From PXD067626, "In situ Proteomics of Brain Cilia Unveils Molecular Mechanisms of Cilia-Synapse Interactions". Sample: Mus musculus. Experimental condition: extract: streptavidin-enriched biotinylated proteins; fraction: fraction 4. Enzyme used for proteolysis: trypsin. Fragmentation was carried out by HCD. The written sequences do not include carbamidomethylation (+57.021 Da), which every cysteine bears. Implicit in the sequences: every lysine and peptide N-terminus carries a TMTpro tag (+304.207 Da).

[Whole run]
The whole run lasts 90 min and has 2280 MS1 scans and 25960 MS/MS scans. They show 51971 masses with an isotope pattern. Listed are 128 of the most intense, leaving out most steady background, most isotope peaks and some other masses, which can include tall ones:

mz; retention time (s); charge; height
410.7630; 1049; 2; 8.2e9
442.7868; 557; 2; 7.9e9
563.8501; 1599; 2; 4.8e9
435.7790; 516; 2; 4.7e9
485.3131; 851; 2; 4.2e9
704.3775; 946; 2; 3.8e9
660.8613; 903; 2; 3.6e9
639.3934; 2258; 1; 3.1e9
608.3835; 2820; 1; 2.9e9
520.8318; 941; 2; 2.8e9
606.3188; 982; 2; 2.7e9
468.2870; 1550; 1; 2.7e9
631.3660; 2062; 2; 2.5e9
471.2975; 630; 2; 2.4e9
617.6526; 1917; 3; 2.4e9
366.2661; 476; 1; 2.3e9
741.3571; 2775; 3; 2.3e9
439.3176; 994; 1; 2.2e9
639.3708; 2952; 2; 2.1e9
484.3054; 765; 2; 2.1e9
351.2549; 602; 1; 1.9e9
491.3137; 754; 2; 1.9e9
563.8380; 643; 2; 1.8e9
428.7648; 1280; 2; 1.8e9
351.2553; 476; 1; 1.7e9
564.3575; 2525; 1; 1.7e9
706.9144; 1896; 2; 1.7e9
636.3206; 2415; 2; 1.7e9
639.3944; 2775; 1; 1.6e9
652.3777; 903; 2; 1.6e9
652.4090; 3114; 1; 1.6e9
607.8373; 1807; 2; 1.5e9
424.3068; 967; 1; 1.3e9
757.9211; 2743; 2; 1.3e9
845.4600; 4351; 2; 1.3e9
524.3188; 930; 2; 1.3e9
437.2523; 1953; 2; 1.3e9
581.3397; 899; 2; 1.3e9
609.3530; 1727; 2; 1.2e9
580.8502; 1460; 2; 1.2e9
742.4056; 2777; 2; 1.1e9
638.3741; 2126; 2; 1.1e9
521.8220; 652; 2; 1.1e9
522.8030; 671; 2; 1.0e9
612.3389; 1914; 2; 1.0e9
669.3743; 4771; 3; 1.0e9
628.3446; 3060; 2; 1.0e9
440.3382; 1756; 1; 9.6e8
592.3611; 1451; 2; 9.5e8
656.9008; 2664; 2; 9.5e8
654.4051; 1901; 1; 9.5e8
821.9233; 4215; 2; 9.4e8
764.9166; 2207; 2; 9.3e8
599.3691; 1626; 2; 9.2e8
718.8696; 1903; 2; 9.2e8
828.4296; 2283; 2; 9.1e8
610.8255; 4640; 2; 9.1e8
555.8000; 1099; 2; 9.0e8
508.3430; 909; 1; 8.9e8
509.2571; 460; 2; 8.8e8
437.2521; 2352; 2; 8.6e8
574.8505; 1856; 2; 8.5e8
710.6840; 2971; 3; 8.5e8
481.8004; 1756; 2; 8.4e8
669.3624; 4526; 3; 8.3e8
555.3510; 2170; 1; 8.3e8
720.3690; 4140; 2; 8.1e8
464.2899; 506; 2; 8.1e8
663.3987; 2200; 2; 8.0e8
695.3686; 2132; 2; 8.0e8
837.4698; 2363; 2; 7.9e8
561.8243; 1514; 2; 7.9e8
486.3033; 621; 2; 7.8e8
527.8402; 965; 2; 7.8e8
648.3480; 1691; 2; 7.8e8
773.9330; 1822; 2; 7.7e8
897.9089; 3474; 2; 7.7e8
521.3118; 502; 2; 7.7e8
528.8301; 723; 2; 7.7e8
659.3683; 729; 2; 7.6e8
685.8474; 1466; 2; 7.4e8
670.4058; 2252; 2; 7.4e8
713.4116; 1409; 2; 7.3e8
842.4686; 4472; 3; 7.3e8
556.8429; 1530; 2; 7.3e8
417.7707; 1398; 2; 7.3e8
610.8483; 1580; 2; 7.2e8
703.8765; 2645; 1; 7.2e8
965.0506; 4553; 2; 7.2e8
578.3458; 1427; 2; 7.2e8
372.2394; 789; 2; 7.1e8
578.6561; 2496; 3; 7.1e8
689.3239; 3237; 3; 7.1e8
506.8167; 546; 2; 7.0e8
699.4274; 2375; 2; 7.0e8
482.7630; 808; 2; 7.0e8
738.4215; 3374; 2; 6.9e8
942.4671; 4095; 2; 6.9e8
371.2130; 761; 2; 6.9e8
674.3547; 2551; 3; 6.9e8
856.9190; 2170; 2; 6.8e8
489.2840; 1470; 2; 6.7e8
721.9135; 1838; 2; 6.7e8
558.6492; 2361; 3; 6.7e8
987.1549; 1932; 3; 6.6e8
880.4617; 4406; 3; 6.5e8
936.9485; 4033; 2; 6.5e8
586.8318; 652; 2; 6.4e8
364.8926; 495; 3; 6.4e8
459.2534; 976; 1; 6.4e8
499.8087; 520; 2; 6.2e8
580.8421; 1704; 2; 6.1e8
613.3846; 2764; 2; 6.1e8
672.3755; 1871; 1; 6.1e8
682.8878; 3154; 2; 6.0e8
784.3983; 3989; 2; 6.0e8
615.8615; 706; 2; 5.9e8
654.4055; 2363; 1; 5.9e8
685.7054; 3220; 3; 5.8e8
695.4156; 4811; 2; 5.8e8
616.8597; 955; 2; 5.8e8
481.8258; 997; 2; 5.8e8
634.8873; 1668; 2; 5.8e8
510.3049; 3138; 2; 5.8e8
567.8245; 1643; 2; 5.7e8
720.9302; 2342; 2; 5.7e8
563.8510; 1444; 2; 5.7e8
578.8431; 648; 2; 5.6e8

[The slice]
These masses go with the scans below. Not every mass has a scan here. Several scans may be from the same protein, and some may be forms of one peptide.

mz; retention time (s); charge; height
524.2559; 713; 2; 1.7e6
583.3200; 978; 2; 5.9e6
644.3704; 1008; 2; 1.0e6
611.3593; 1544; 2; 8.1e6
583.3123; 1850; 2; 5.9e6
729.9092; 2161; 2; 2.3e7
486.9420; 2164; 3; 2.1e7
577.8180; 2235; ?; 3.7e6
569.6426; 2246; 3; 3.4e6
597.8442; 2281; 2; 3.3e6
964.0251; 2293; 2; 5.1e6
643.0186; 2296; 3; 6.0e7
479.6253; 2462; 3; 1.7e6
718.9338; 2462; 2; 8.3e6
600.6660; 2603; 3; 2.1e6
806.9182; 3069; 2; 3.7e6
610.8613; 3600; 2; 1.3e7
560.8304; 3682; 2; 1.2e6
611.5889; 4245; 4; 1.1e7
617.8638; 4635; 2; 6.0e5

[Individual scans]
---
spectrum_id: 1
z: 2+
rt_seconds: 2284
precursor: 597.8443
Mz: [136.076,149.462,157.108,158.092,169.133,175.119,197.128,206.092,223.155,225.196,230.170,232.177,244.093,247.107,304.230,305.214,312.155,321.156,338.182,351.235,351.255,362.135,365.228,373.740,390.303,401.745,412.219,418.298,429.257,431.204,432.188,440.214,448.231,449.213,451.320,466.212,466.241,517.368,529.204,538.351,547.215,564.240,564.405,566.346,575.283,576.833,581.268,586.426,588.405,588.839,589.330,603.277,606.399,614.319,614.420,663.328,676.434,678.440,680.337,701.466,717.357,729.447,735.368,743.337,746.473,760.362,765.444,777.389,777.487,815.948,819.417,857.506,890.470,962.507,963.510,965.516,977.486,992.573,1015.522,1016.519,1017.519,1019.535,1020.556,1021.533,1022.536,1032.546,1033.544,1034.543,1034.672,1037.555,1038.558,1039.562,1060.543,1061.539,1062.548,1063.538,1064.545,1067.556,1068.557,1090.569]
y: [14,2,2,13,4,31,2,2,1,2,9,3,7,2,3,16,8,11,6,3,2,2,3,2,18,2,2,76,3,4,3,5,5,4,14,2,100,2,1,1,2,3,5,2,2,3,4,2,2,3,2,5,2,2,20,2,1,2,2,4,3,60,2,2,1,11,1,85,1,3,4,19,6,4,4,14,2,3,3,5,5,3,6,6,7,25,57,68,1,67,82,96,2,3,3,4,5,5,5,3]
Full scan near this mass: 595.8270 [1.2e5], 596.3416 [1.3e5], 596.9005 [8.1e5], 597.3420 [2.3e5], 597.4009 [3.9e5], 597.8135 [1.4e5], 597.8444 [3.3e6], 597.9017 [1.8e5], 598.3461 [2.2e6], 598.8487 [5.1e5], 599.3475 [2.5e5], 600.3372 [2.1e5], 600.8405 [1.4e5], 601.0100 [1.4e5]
Match: LPVDQYR (99%)
Source protein: Triple QxxK/R motif-containing protein (Triqk, B2B9E1)
Peak identities:
136.08	immonium Y
157.11	y(1)-H2O
158.09	y(1)-NH3
169.13	int(PV-CO)
175.12	y(1)
197.13	int(PV)
244.09	int(DQ)
305.21	intact tag
312.16	int(PVD)
321.16	y(2)-NH3
338.18	y(2)
390.30	a(1)
418.30	b(1)
440.21	int(PVDQ)
448.23	y(3)-H2O
449.21	y(3)-NH3
466.24	y(3)
564.24	y(4)-NH3
581.27	y(4)
586.43	a(3)
588.84	prec-H2O++
589.33	prec-NH3++
603.28	int(PVDQY)
614.42	b(3)
680.34	y(5)
729.45	b(4)
760.36	y(6)-NH3
777.39	y(6)
857.51	b(5)

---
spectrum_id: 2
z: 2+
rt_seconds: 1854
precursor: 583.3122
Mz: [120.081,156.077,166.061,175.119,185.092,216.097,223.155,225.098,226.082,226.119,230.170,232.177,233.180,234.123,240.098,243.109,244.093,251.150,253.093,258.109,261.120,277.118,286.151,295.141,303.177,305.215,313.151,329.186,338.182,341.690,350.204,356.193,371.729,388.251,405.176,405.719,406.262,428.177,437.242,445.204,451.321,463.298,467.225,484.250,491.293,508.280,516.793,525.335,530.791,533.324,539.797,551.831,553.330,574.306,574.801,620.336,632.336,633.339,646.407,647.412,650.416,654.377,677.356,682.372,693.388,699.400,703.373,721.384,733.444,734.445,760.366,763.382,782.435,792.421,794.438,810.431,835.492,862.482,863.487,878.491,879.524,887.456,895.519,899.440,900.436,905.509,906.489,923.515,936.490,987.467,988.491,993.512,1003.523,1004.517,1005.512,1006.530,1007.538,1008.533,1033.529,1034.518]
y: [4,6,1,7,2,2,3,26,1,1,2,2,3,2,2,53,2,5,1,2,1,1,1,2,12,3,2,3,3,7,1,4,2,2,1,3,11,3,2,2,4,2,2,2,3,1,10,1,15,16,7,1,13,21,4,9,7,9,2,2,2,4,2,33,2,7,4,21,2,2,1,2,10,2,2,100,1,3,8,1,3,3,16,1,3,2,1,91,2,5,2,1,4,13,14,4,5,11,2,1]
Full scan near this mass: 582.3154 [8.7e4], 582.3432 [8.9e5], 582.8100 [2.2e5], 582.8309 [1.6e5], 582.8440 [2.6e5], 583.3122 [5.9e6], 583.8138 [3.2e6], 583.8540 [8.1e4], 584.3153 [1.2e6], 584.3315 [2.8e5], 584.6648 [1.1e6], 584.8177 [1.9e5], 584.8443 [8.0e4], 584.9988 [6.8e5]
Match: TFEQLHS (99%)
Source protein: Stalled ribosome sensor GCN1 (Gcn1, E9PVA8)
Peak identities:
120.08	immonium F
223.16	int(LH-CO)
225.10	y(2)-H2O
240.10	int(EQ-H2O)
243.11	y(2)
251.15	int(LH)
258.11	int(EQ)
277.12	int(FE)
305.22	intact tag
338.18	y(3)-H2O
356.19	y(3)
405.18	int(FEQ)
406.26	b(1)
467.23	y(4)-NH3
484.25	y(4)
525.34	a(2)
530.79	b(6)++
553.33	b(2)
574.31	prec-H2O++
574.80	prec-NH3++
654.38	a(3)
682.37	b(3)
760.37	y(6)
782.44	a(4)
792.42	b(4)-H2O
810.43	b(4)
895.52	a(5)
905.51	b(5)-H2O
906.49	b(5)-NH3
923.52	b(5)

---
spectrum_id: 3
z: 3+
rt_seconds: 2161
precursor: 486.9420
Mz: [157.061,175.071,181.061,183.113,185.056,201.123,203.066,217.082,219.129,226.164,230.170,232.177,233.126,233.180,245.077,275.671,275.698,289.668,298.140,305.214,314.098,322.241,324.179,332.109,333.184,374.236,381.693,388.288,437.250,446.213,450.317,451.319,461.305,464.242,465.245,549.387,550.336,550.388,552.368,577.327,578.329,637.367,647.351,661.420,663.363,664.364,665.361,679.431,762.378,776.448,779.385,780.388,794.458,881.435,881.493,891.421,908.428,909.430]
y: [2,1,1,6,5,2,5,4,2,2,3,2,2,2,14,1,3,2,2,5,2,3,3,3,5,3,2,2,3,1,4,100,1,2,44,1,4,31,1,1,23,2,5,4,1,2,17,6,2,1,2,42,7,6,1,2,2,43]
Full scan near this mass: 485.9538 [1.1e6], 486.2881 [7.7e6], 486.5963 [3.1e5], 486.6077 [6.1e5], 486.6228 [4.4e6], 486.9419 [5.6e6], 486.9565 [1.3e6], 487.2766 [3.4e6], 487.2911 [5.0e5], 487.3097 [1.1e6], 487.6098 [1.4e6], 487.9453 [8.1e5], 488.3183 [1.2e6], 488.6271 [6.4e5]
Match: CLSDEVK (99%)
Source protein: Guanine nucleotide-binding protein subunit alpha-11 (Gna11, P21278)
Peak identities:
175.07	int(SD-CO)
183.11	int(LS-H2O)
185.06	int(SD-H2O)
201.12	int(LS)
203.07	int(SD)
217.08	int(DE-CO)
226.16	y(1)++
245.08	int(DE)
275.70	y(2)++
305.21	intact tag
314.10	int(SDE-H2O)
332.11	int(SDE)
437.25	a(1)
451.32	y(1)
465.25	b(1)
550.34	a(2)
550.39	y(2)
578.33	b(2)
637.37	a(3)
647.35	b(3)-H2O
661.42	y(3)-H2O
665.36	b(3)
679.43	y(3)
762.38	b(4)-H2O
776.45	y(4)-H2O
780.39	b(4)
794.46	y(4)
881.44	a(5)
881.49	y(5)
891.42	b(5)-H2O
909.43	b(5)

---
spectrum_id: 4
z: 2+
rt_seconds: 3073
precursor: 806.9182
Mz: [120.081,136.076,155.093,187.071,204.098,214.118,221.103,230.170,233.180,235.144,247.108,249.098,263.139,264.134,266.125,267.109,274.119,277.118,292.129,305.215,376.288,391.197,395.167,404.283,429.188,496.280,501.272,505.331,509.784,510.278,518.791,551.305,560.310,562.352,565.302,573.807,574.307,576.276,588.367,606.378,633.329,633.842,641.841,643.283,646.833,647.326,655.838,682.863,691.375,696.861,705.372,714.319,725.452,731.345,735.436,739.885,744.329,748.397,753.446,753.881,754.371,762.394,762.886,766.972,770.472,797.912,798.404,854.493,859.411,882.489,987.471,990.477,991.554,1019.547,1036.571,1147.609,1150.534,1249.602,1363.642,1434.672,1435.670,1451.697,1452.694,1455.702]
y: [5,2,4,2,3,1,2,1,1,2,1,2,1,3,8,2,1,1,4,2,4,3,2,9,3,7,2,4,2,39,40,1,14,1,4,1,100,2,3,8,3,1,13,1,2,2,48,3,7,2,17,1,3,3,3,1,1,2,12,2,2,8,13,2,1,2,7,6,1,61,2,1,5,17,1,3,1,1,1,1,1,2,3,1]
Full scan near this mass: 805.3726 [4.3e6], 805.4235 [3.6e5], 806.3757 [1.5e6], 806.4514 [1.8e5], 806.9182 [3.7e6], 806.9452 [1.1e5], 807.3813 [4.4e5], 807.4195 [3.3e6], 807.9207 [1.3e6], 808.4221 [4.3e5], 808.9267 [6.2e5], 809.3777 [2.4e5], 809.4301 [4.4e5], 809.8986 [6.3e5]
Match: VTTFEHQYVNA (99%)
Source protein: Guanine nucleotide-binding protein subunit alpha-11 (Gna11, P21278)
Peak identities:
120.08	immonium F
136.08	immonium Y
187.07	y(2)-NH3
204.10	y(2)
214.12	int(VN)
235.14	int(YV-CO)
249.10	int(EH-H2O)
263.14	int(YV)
264.13	int(QY-CO)
266.13	int(HQ)
267.11	int(EH)
277.12	int(FE)
292.13	int(QY)
305.22	intact tag
376.29	a(1)
391.20	int(QYV)
395.17	int(EHQ)
404.28	b(1)
429.19	int(HQY)
501.27	b(6)-H2O++
505.33	b(2)
510.28	b(6)++
565.30	b(7)-H2O++
574.31	b(7)++
588.37	b(3)-H2O
606.38	b(3)
646.83	b(8)-H2O++
647.33	b(8)-NH3++
655.84	b(8)++
696.86	b(9)-NH3++
705.37	b(9)++
714.32	y(6)-NH3
725.45	a(4)
731.35	y(6)
735.44	b(4)-H2O
753.45	b(4)
753.88	b(10)-NH3++
762.39	b(10)++
797.91	prec-H2O++
798.40	prec-NH3++
854.49	a(5)
882.49	b(5)
991.55	a(6)
1019.55	b(6)
1147.61	b(7)

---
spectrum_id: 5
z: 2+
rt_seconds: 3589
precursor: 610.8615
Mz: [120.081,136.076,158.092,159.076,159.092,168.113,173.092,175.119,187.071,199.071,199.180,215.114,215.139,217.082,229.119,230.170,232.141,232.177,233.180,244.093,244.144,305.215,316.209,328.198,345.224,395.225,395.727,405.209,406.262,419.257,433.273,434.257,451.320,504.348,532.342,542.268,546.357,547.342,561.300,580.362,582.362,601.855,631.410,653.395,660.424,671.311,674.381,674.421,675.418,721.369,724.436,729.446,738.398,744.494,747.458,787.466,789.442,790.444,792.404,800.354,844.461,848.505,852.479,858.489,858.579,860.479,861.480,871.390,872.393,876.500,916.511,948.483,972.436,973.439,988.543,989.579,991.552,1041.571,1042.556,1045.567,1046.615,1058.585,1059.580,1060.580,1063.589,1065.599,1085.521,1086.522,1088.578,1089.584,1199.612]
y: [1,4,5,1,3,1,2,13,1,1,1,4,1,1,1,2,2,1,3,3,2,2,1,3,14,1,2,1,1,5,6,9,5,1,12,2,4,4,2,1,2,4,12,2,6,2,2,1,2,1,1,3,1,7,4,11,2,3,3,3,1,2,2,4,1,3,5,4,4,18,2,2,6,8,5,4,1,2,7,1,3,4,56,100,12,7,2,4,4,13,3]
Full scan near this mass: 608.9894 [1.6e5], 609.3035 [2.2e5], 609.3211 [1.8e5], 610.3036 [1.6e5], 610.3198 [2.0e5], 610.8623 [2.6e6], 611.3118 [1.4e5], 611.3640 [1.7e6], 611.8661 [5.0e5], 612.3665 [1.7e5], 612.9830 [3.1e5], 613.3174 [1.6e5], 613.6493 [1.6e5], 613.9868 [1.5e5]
Match: EILSELGR (99%)
Source protein: Stalled ribosome sensor GCN1 (Gcn1, E9PVA8)
Peak identities:
158.09	y(1)-NH3
175.12	y(1)
215.11	y(2)-NH3
232.14	y(2)
305.22	intact tag
328.20	y(3)-NH3
345.22	y(3)
406.26	a(1)
434.26	b(1)
547.34	b(2)
561.30	y(5)
601.86	prec-H2O++
660.42	b(3)
674.38	y(6)
729.45	b(4)-H2O
747.46	b(4)
787.47	y(7)
848.51	a(5)
858.49	b(5)-H2O
876.50	b(5)
989.58	b(6)

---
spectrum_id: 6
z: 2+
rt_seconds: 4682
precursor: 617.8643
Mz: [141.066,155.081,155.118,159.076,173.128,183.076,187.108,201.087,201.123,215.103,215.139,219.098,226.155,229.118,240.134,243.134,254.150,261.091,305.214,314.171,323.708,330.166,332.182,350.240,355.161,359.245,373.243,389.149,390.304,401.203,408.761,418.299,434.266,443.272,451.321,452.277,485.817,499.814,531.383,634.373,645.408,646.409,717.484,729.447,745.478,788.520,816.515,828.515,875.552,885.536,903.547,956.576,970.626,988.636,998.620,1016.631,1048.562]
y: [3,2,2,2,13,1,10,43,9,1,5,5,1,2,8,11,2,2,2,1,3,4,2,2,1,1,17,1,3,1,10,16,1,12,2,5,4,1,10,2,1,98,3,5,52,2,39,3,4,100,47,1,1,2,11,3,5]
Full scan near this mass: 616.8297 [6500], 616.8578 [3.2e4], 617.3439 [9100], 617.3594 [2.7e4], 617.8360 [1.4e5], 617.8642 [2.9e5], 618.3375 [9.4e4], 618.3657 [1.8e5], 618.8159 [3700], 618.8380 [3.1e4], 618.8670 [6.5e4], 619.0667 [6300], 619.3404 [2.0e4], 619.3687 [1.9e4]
Match: ILDVASLEA (99%)
Source protein: Stalled ribosome sensor GCN1 (Gcn1, E9PVA8)
Peak identities:
141.07	int(AS-H2O)
159.08	int(AS)
173.13	int(SL-CO)
187.11	int(DV-CO)
201.09	y(2)-H2O
201.12	int(SL)
215.10	int(DV)
215.14	int(LE-CO)
219.10	y(2)
229.12	int(LD)
243.13	int(LE)
305.21	intact tag
314.17	y(3)-H2O
330.17	int(SLE)
332.18	y(3)
390.30	a(1)
401.20	y(4)-H2O
418.30	b(1)
531.38	b(2)
646.41	b(3)
717.48	a(4)
745.48	b(4)
788.52	a(5)
816.52	b(5)
875.55	a(6)
885.54	b(6)-H2O
903.55	b(6)
988.64	a(7)
998.62	b(7)-H2O
1016.63	b(7)

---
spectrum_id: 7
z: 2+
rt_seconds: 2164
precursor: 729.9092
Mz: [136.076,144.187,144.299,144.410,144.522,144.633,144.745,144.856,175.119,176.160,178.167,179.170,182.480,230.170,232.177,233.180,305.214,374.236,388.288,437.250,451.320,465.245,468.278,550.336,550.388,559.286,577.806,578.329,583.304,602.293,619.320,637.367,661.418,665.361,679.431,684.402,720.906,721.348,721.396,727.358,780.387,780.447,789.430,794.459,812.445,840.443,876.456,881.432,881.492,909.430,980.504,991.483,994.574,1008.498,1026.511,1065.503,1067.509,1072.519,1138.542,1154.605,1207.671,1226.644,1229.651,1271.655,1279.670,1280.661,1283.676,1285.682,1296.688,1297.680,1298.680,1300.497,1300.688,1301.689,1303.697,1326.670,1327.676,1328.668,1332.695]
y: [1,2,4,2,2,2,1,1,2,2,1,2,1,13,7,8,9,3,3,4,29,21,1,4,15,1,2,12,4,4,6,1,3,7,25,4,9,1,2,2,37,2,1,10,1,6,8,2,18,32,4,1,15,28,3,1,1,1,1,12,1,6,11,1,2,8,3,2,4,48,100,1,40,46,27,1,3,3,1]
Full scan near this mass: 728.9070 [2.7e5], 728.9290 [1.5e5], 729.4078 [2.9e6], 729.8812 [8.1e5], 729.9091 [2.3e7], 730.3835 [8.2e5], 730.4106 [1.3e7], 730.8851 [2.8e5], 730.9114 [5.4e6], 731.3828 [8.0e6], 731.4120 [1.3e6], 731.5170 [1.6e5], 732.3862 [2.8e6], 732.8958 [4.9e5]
Same neutral mass as scan 3, at another charge and at about the same time. Recurring here: scan 3's b(3), b(4), b(5), y(1), y(2), y(3), y(4) and y(5).
Match: CLSDEVK (99%)
Source protein: Guanine nucleotide-binding protein subunit alpha-11 (Gna11, P21278)
Peak identities:
305.21	intact tag
437.25	a(1)
451.32	y(1)
465.25	b(1)
550.34	a(2)
550.39	y(2)
578.33	b(2)
637.37	a(3)
661.42	y(3)-H2O
665.36	b(3)
679.43	y(3)
720.91	prec-H2O++
721.40	prec-NH3++
780.39	b(4)
794.46	y(4)
881.43	a(5)
881.49	y(5)
909.43	b(5)
980.50	a(6)
994.57	y(6)
1008.50	b(6)

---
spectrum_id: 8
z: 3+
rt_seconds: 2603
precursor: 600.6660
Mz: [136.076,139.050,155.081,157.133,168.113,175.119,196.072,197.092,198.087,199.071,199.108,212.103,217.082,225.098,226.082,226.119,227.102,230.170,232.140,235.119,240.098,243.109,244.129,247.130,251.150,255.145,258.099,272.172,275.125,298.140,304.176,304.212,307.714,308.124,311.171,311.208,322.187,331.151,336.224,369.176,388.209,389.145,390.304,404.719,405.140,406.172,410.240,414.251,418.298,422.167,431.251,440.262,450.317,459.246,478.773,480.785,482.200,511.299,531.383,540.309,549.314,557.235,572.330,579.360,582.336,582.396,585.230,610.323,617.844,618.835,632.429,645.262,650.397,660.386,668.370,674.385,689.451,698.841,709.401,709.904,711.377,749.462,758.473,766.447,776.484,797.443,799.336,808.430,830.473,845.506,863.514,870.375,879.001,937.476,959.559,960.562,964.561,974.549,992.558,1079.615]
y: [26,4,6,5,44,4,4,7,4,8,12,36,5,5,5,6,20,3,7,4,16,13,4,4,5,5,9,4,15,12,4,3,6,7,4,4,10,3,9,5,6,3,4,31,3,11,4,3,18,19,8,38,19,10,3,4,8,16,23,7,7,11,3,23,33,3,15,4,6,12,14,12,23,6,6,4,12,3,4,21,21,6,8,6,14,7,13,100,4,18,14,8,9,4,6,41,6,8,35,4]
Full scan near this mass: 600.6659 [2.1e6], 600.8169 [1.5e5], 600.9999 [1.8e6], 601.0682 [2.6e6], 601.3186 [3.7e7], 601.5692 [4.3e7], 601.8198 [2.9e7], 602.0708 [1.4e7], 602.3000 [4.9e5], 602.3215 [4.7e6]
Match: ILTGSSEPEAAPAPR (99%)
Source protein: ProSAAS (Pcsk1n, Q9QXV0)
Peak identities:
175.12	y(1)
255.15	y(2)-NH3
272.17	y(2)
298.14	int(PEA)
311.17	int(AAPA)
369.18	int(PEAA)
390.30	a(1)
404.72	y(8)++
418.30	b(1)
440.26	y(4)
511.30	y(5)
531.38	b(2)
582.34	y(6)
632.43	b(3)
689.45	b(4)
711.38	y(7)
758.47	b(5)-H2O
776.48	b(5)
808.43	y(8)
845.51	b(6)-H2O
863.51	b(6)
937.48	y(9)
964.56	a(7)
974.55	b(7)-H2O
992.56	b(7)

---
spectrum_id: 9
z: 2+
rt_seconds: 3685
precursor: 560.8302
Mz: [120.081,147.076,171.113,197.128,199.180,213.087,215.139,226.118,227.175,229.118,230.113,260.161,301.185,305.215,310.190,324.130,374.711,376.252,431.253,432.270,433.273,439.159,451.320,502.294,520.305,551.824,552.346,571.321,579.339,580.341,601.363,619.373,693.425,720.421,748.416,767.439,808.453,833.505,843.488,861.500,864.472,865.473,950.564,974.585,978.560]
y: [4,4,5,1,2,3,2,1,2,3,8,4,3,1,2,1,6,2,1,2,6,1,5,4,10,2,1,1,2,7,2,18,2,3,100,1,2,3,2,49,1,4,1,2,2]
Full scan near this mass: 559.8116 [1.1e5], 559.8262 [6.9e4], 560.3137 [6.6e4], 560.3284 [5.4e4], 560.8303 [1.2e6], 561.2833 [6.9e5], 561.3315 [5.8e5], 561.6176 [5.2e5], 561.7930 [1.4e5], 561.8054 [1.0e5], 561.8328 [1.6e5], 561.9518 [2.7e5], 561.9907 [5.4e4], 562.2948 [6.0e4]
Match: AGSVELLGA (99%)
Source protein: Stalled ribosome sensor GCN1 (Gcn1, E9PVA8)
Peak identities:
147.08	y(2)
171.11	int(LG)
199.18	int(LL-CO)
227.18	int(LL)
229.12	int(VE)
260.16	y(3)
305.22	intact tag
376.25	b(1)
433.27	b(2)
520.31	b(3)
551.82	prec-H2O++
619.37	b(4)
720.42	a(5)
748.42	b(5)
833.51	a(6)
843.49	b(6)-H2O
861.50	b(6)
974.59	b(7)

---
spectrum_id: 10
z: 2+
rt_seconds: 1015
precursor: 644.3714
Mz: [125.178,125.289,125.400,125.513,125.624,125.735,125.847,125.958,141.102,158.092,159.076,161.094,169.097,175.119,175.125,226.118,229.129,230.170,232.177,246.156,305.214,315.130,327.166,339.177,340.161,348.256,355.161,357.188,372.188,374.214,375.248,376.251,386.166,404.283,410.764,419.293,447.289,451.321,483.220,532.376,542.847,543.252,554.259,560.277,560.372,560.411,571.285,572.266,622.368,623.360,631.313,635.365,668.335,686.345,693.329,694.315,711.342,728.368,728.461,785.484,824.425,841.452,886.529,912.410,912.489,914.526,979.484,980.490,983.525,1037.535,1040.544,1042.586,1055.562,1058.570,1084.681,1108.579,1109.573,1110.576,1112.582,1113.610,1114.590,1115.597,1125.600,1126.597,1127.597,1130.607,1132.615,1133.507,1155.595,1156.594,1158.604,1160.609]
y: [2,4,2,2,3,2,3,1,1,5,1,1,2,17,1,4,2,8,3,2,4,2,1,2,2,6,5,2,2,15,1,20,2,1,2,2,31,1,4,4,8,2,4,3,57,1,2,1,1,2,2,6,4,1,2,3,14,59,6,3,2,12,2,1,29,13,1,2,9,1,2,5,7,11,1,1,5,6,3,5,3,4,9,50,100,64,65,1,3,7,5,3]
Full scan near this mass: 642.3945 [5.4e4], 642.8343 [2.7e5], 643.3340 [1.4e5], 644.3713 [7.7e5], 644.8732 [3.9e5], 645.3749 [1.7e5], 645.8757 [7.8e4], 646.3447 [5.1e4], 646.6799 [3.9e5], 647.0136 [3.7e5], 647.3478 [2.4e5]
Match: AAIPAGEQAR (99%)
Source protein: Mitochondrial dynamics protein MID51 (Mief1, Q8BGV8)
Peak identities:
141.10	int(PA-CO)
158.09	y(1)-NH3
169.10	int(PA)
175.12	y(1)
226.12	int(PAG)
229.13	y(2)-NH3
246.16	y(2)
305.21	intact tag
315.13	int(GEQ)
348.26	a(1)
355.16	int(PAGE)
357.19	y(3)-NH3
374.21	y(3)
376.25	b(1)
386.17	int(AGEQ)
419.29	a(2)
447.29	b(2)
483.22	int(PAGEQ)
532.38	a(3)
543.25	y(5)-NH3
554.26	int(PAGEQA)
560.28	y(5)
560.37	b(3)
631.31	y(6)
635.37	prec-H2O++
711.34	y(7)-NH3
728.37	y(7)
728.46	b(5)
785.48	b(6)
824.43	y(8)-NH3
841.45	y(8)
886.53	a(7)
912.49	y(9)
914.53	b(7)
1042.59	b(8)

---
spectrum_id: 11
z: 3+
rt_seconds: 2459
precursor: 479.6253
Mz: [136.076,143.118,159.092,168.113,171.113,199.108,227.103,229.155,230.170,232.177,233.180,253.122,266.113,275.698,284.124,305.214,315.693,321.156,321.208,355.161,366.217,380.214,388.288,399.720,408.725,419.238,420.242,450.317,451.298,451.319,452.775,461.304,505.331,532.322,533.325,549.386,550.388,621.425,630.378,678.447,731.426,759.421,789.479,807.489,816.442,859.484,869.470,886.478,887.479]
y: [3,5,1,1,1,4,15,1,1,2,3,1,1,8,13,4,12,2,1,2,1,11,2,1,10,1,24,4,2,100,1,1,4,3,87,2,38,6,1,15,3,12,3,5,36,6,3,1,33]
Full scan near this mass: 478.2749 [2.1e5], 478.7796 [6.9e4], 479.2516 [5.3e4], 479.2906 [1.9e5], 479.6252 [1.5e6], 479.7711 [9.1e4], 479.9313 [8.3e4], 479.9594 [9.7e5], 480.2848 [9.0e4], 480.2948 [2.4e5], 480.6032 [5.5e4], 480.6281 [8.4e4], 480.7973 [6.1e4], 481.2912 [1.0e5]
Match: DLPEGAVK (99%)
Source protein: Stalled ribosome sensor GCN1 (Gcn1, E9PVA8)
Peak identities:
143.12	int(AV-CO)
171.11	int(AV)
199.11	int(PE-CO)
227.10	int(PE)
266.11	int(PEG-H2O)
275.70	y(2)++
284.12	int(PEG)
305.21	intact tag
355.16	int(PEGA)
420.24	b(1)
451.32	y(1)
452.78	y(6)++
505.33	a(2)
533.33	b(2)
550.39	y(2)
621.43	y(3)
630.38	b(3)
678.45	y(4)
731.43	a(4)
759.42	b(4)
789.48	y(5)-H2O
807.49	y(5)
816.44	b(5)
859.48	a(6)
869.47	b(6)-H2O
887.48	b(6)

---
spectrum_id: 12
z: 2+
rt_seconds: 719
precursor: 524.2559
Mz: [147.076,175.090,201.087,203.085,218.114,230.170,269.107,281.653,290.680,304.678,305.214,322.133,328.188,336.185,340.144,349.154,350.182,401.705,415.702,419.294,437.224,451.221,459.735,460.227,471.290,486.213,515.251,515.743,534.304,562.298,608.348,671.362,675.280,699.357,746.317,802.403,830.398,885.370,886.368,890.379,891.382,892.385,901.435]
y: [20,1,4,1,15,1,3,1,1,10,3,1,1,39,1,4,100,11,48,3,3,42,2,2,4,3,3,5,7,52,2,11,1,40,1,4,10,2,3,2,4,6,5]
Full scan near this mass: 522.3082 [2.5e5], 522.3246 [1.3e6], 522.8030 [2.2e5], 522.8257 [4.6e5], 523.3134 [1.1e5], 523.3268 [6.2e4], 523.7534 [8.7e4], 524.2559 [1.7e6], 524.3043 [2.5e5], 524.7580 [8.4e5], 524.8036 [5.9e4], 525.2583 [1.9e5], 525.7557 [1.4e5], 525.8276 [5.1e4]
Match: unidentified

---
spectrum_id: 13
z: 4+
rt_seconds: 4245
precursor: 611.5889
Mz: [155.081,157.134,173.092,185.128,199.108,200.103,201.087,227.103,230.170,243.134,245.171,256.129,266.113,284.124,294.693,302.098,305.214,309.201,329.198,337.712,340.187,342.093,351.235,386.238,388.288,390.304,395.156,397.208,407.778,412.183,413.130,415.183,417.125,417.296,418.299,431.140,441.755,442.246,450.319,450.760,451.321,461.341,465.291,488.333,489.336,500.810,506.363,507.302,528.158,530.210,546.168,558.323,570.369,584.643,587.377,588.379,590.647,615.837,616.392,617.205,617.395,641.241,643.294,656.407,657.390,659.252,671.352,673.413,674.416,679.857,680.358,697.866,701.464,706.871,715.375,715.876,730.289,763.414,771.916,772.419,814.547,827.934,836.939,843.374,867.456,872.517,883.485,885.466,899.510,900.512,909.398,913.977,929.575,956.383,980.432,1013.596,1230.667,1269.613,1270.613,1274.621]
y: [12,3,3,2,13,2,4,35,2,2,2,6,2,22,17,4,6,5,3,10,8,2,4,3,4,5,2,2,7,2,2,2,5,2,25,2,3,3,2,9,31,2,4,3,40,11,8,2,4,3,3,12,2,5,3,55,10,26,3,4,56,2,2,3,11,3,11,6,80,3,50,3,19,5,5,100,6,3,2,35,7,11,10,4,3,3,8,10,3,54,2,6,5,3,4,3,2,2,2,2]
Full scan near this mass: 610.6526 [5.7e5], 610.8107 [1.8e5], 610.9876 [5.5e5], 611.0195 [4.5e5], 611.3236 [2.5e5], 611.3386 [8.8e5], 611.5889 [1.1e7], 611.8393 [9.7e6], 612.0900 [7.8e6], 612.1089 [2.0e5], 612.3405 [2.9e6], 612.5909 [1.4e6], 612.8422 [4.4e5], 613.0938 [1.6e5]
Match: LAQGPELAEDDADLLHK (99%)
Source protein: Actin-binding protein WASF1 (Wasf1, Q8R5H6)
Peak identities:
155.08	int(GP)
157.13	int(LA-CO)
173.09	int(AE-CO)
185.13	int(LA)
199.11	int(PE-CO)
200.10	int(AQ)
201.09	int(AE)
227.10	int(PE)
243.13	int(EL)
266.11	int(GPE-H2O)
284.12	int(GPE)
294.69	y(2)++
302.10	int(DDA)
305.21	intact tag
340.19	int(PEL)
351.24	y(3)++
390.30	a(1)
397.21	int(GPEL)
407.78	y(4)++
412.18	int(QGPE)
415.18	int(DADL)
417.13	int(DDAD)
418.30	b(1)
431.14	int(AEDD)
451.32	y(1)
461.34	a(2)
465.29	y(5)++
489.34	b(2)
500.81	y(6)++
558.32	y(7)++
570.37	y(2)-H2O
588.38	y(2)
590.65	y(13)+++
615.84	y(8)++
617.40	b(3)
656.41	b(4)-H2O
657.39	b(4)-NH3
671.35	y(9)-H2O++
674.42	b(4)
680.36	y(9)++
701.46	y(3)
706.87	y(10)-H2O++
715.88	y(10)++
763.41	y(11)-H2O++
772.42	y(11)++
814.55	y(4)
827.93	y(12)-H2O++
836.94	y(12)++
872.52	a(6)
883.49	b(6)-NH3
885.47	y(13)++
900.51	b(6)
913.98	y(14)++
929.58	y(5)
1013.60	b(7)
1230.67	y(8)

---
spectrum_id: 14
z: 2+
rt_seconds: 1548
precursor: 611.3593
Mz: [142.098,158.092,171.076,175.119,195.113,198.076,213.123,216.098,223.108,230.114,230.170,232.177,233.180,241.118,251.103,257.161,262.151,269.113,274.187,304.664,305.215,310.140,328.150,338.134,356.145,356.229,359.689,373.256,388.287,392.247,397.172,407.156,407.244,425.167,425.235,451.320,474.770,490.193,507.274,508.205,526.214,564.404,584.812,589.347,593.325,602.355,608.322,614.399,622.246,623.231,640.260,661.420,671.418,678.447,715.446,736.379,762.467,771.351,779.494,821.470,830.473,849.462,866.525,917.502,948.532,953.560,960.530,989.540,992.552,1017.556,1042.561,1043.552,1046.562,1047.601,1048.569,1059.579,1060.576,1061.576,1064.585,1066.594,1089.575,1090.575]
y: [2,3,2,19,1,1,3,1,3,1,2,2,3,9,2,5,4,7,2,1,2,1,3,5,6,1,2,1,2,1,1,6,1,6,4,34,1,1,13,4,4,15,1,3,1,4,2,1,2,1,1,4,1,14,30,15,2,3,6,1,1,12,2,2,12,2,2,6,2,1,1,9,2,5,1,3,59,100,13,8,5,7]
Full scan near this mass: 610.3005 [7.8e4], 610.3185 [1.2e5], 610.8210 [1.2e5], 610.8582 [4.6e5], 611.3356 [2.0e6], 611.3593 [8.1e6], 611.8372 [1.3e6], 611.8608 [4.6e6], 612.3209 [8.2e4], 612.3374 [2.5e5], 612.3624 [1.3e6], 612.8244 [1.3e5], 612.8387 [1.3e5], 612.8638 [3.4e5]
Match: SDTQLVVR (99%)
Source protein: Stalled ribosome sensor GCN1 (Gcn1, E9PVA8)
Peak identities:
158.09	y(1)-NH3
175.12	y(1)
257.16	y(2)-NH3
274.19	y(2)
305.22	intact tag
356.23	y(3)-NH3
373.26	y(3)
392.25	b(1)
507.27	b(2)
602.36	prec-H2O++
608.32	b(3)
614.40	y(5)
715.45	y(6)
736.38	b(4)
821.47	a(5)
830.47	y(7)
849.46	b(5)
948.53	b(6)
1047.60	b(7)

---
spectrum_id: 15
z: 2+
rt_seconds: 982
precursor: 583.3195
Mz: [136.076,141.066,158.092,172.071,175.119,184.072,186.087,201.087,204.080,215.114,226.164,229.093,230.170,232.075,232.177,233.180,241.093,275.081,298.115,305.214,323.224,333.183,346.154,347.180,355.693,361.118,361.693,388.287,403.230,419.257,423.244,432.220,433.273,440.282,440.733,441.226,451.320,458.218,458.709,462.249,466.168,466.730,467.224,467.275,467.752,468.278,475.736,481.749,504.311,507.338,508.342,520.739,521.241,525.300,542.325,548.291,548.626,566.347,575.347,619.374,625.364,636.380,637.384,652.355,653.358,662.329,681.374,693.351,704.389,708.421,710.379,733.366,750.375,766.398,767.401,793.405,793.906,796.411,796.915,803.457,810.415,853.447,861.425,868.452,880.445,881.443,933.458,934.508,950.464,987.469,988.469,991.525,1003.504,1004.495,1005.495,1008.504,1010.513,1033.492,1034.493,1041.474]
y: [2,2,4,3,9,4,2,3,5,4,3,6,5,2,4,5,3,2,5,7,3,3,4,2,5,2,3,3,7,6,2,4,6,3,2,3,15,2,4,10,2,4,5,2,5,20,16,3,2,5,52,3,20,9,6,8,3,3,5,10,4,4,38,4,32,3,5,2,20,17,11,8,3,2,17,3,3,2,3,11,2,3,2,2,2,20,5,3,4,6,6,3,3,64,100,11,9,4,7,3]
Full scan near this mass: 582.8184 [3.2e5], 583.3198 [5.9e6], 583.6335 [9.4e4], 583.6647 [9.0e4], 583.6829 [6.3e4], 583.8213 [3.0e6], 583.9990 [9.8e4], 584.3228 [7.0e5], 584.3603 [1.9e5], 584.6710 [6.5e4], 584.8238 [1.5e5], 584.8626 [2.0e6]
Match: QAAEVMGR (90%)
Source protein: Stalled ribosome sensor GCN1 (Gcn1, E9PVA8)
Peak identities:
158.09	y(1)-NH3
175.12	y(1)
215.11	y(2)-NH3
305.21	intact tag
346.15	y(3)-NH3
433.27	b(1)
462.25	y(4)
504.31	b(2)
575.35	b(3)
662.33	y(6)
704.39	b(4)
733.37	y(7)
803.46	b(5)
991.53	b(7)

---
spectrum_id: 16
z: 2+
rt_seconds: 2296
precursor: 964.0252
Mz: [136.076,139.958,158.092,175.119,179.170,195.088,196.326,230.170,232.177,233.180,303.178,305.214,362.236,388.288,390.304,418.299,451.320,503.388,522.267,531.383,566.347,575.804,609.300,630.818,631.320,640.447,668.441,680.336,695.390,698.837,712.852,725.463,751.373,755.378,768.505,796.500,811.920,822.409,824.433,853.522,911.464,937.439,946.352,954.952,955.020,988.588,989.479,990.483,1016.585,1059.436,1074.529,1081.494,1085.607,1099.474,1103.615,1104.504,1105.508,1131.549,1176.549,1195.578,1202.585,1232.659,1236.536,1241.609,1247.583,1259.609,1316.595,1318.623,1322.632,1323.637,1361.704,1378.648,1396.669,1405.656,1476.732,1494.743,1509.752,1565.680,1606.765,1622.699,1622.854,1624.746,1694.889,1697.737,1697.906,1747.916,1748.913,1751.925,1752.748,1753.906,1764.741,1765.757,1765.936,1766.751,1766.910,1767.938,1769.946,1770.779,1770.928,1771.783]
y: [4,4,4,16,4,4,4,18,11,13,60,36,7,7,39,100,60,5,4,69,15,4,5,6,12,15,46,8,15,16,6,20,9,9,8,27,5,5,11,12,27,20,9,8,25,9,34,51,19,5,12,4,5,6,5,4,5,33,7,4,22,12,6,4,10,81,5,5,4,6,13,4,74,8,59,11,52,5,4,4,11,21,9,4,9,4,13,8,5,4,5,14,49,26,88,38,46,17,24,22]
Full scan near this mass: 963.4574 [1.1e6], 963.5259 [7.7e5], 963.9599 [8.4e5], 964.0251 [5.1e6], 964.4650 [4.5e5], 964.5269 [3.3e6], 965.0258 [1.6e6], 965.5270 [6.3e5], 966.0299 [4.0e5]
Match: IIHGAGYSEEDK (99%)
Source protein: Guanine nucleotide-binding protein subunit alpha-11 (Gna11, P21278)
Peak identities:
136.08	immonium Y
195.09	int(HG)
305.21	intact tag
390.30	a(1)
418.30	b(1)
451.32	y(1)
503.39	a(2)
531.38	b(2)
566.35	y(2)
640.45	a(3)
668.44	b(3)
695.39	y(3)
698.84	y(10)++
725.46	b(4)
755.38	y(11)++
768.51	a(5)
796.50	b(5)
824.43	y(4)
853.52	b(6)
911.46	y(5)
955.02	prec-H2O++
988.59	a(7)
1016.59	b(7)
1074.53	y(6)
1085.61	b(8)-H2O
1103.62	b(8)
1131.55	y(7)
1202.59	y(8)
1232.66	b(9)
1259.61	y(9)
1361.70	b(10)
1378.65	y(10)-H2O
1396.67	y(10)
1476.73	b(11)
1509.75	y(11)

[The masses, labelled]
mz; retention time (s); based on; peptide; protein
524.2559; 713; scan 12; unknown; -
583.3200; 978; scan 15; QAAEVMGR; Gcn1
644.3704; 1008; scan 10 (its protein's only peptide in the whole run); AAIPAGEQAR; Mief1 (rests on one peptide)
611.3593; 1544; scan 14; SDTQLVVR; Gcn1
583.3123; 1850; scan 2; TFEQLHS; Gcn1
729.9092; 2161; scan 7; CLSDEVK; Gna11
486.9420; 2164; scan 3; CLSDEVK; Gna11
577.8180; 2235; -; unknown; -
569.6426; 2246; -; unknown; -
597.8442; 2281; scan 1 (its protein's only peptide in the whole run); LPVDQYR; Triqk (rests on one peptide)
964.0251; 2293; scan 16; IIHGAGYSEEDK; Gna11
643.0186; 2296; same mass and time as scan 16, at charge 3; IIHGAGYSEEDK; Gna11
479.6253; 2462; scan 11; DLPEGAVK; Gcn1
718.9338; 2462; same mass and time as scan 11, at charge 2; DLPEGAVK; Gcn1
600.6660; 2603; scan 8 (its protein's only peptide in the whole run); ILTGSSEPEAAPAPR; Pcsk1n (rests on one peptide)
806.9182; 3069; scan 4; VTTFEHQYVNA; Gna11
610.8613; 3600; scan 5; EILSELGR; Gcn1
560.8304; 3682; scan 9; AGSVELLGA; Gcn1
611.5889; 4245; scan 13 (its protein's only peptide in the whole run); LAQGPELAEDDADLLHK; Wasf1 (rests on one peptide)
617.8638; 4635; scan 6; ILDVASLEA; Gcn1

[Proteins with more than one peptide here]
- Scans 2, 5, 6, 9, 11, 14 and 15: 7 peptides of Stalled ribosome sensor GCN1 (Gcn1, E9PVA8). These scans cover residues 28-35, 41-48, 1193-1200, 1515-1523, 1894-1901, 2028-2034 and 2635-2643 of its 2671 residues.
- Scans 3, 4, 7 and 16: 3 peptides of Guanine nucleotide-binding protein subunit alpha-11 (Gna11, P21278). These scans cover residues 10-16, 61-72 and 121-131 of its 359 residues.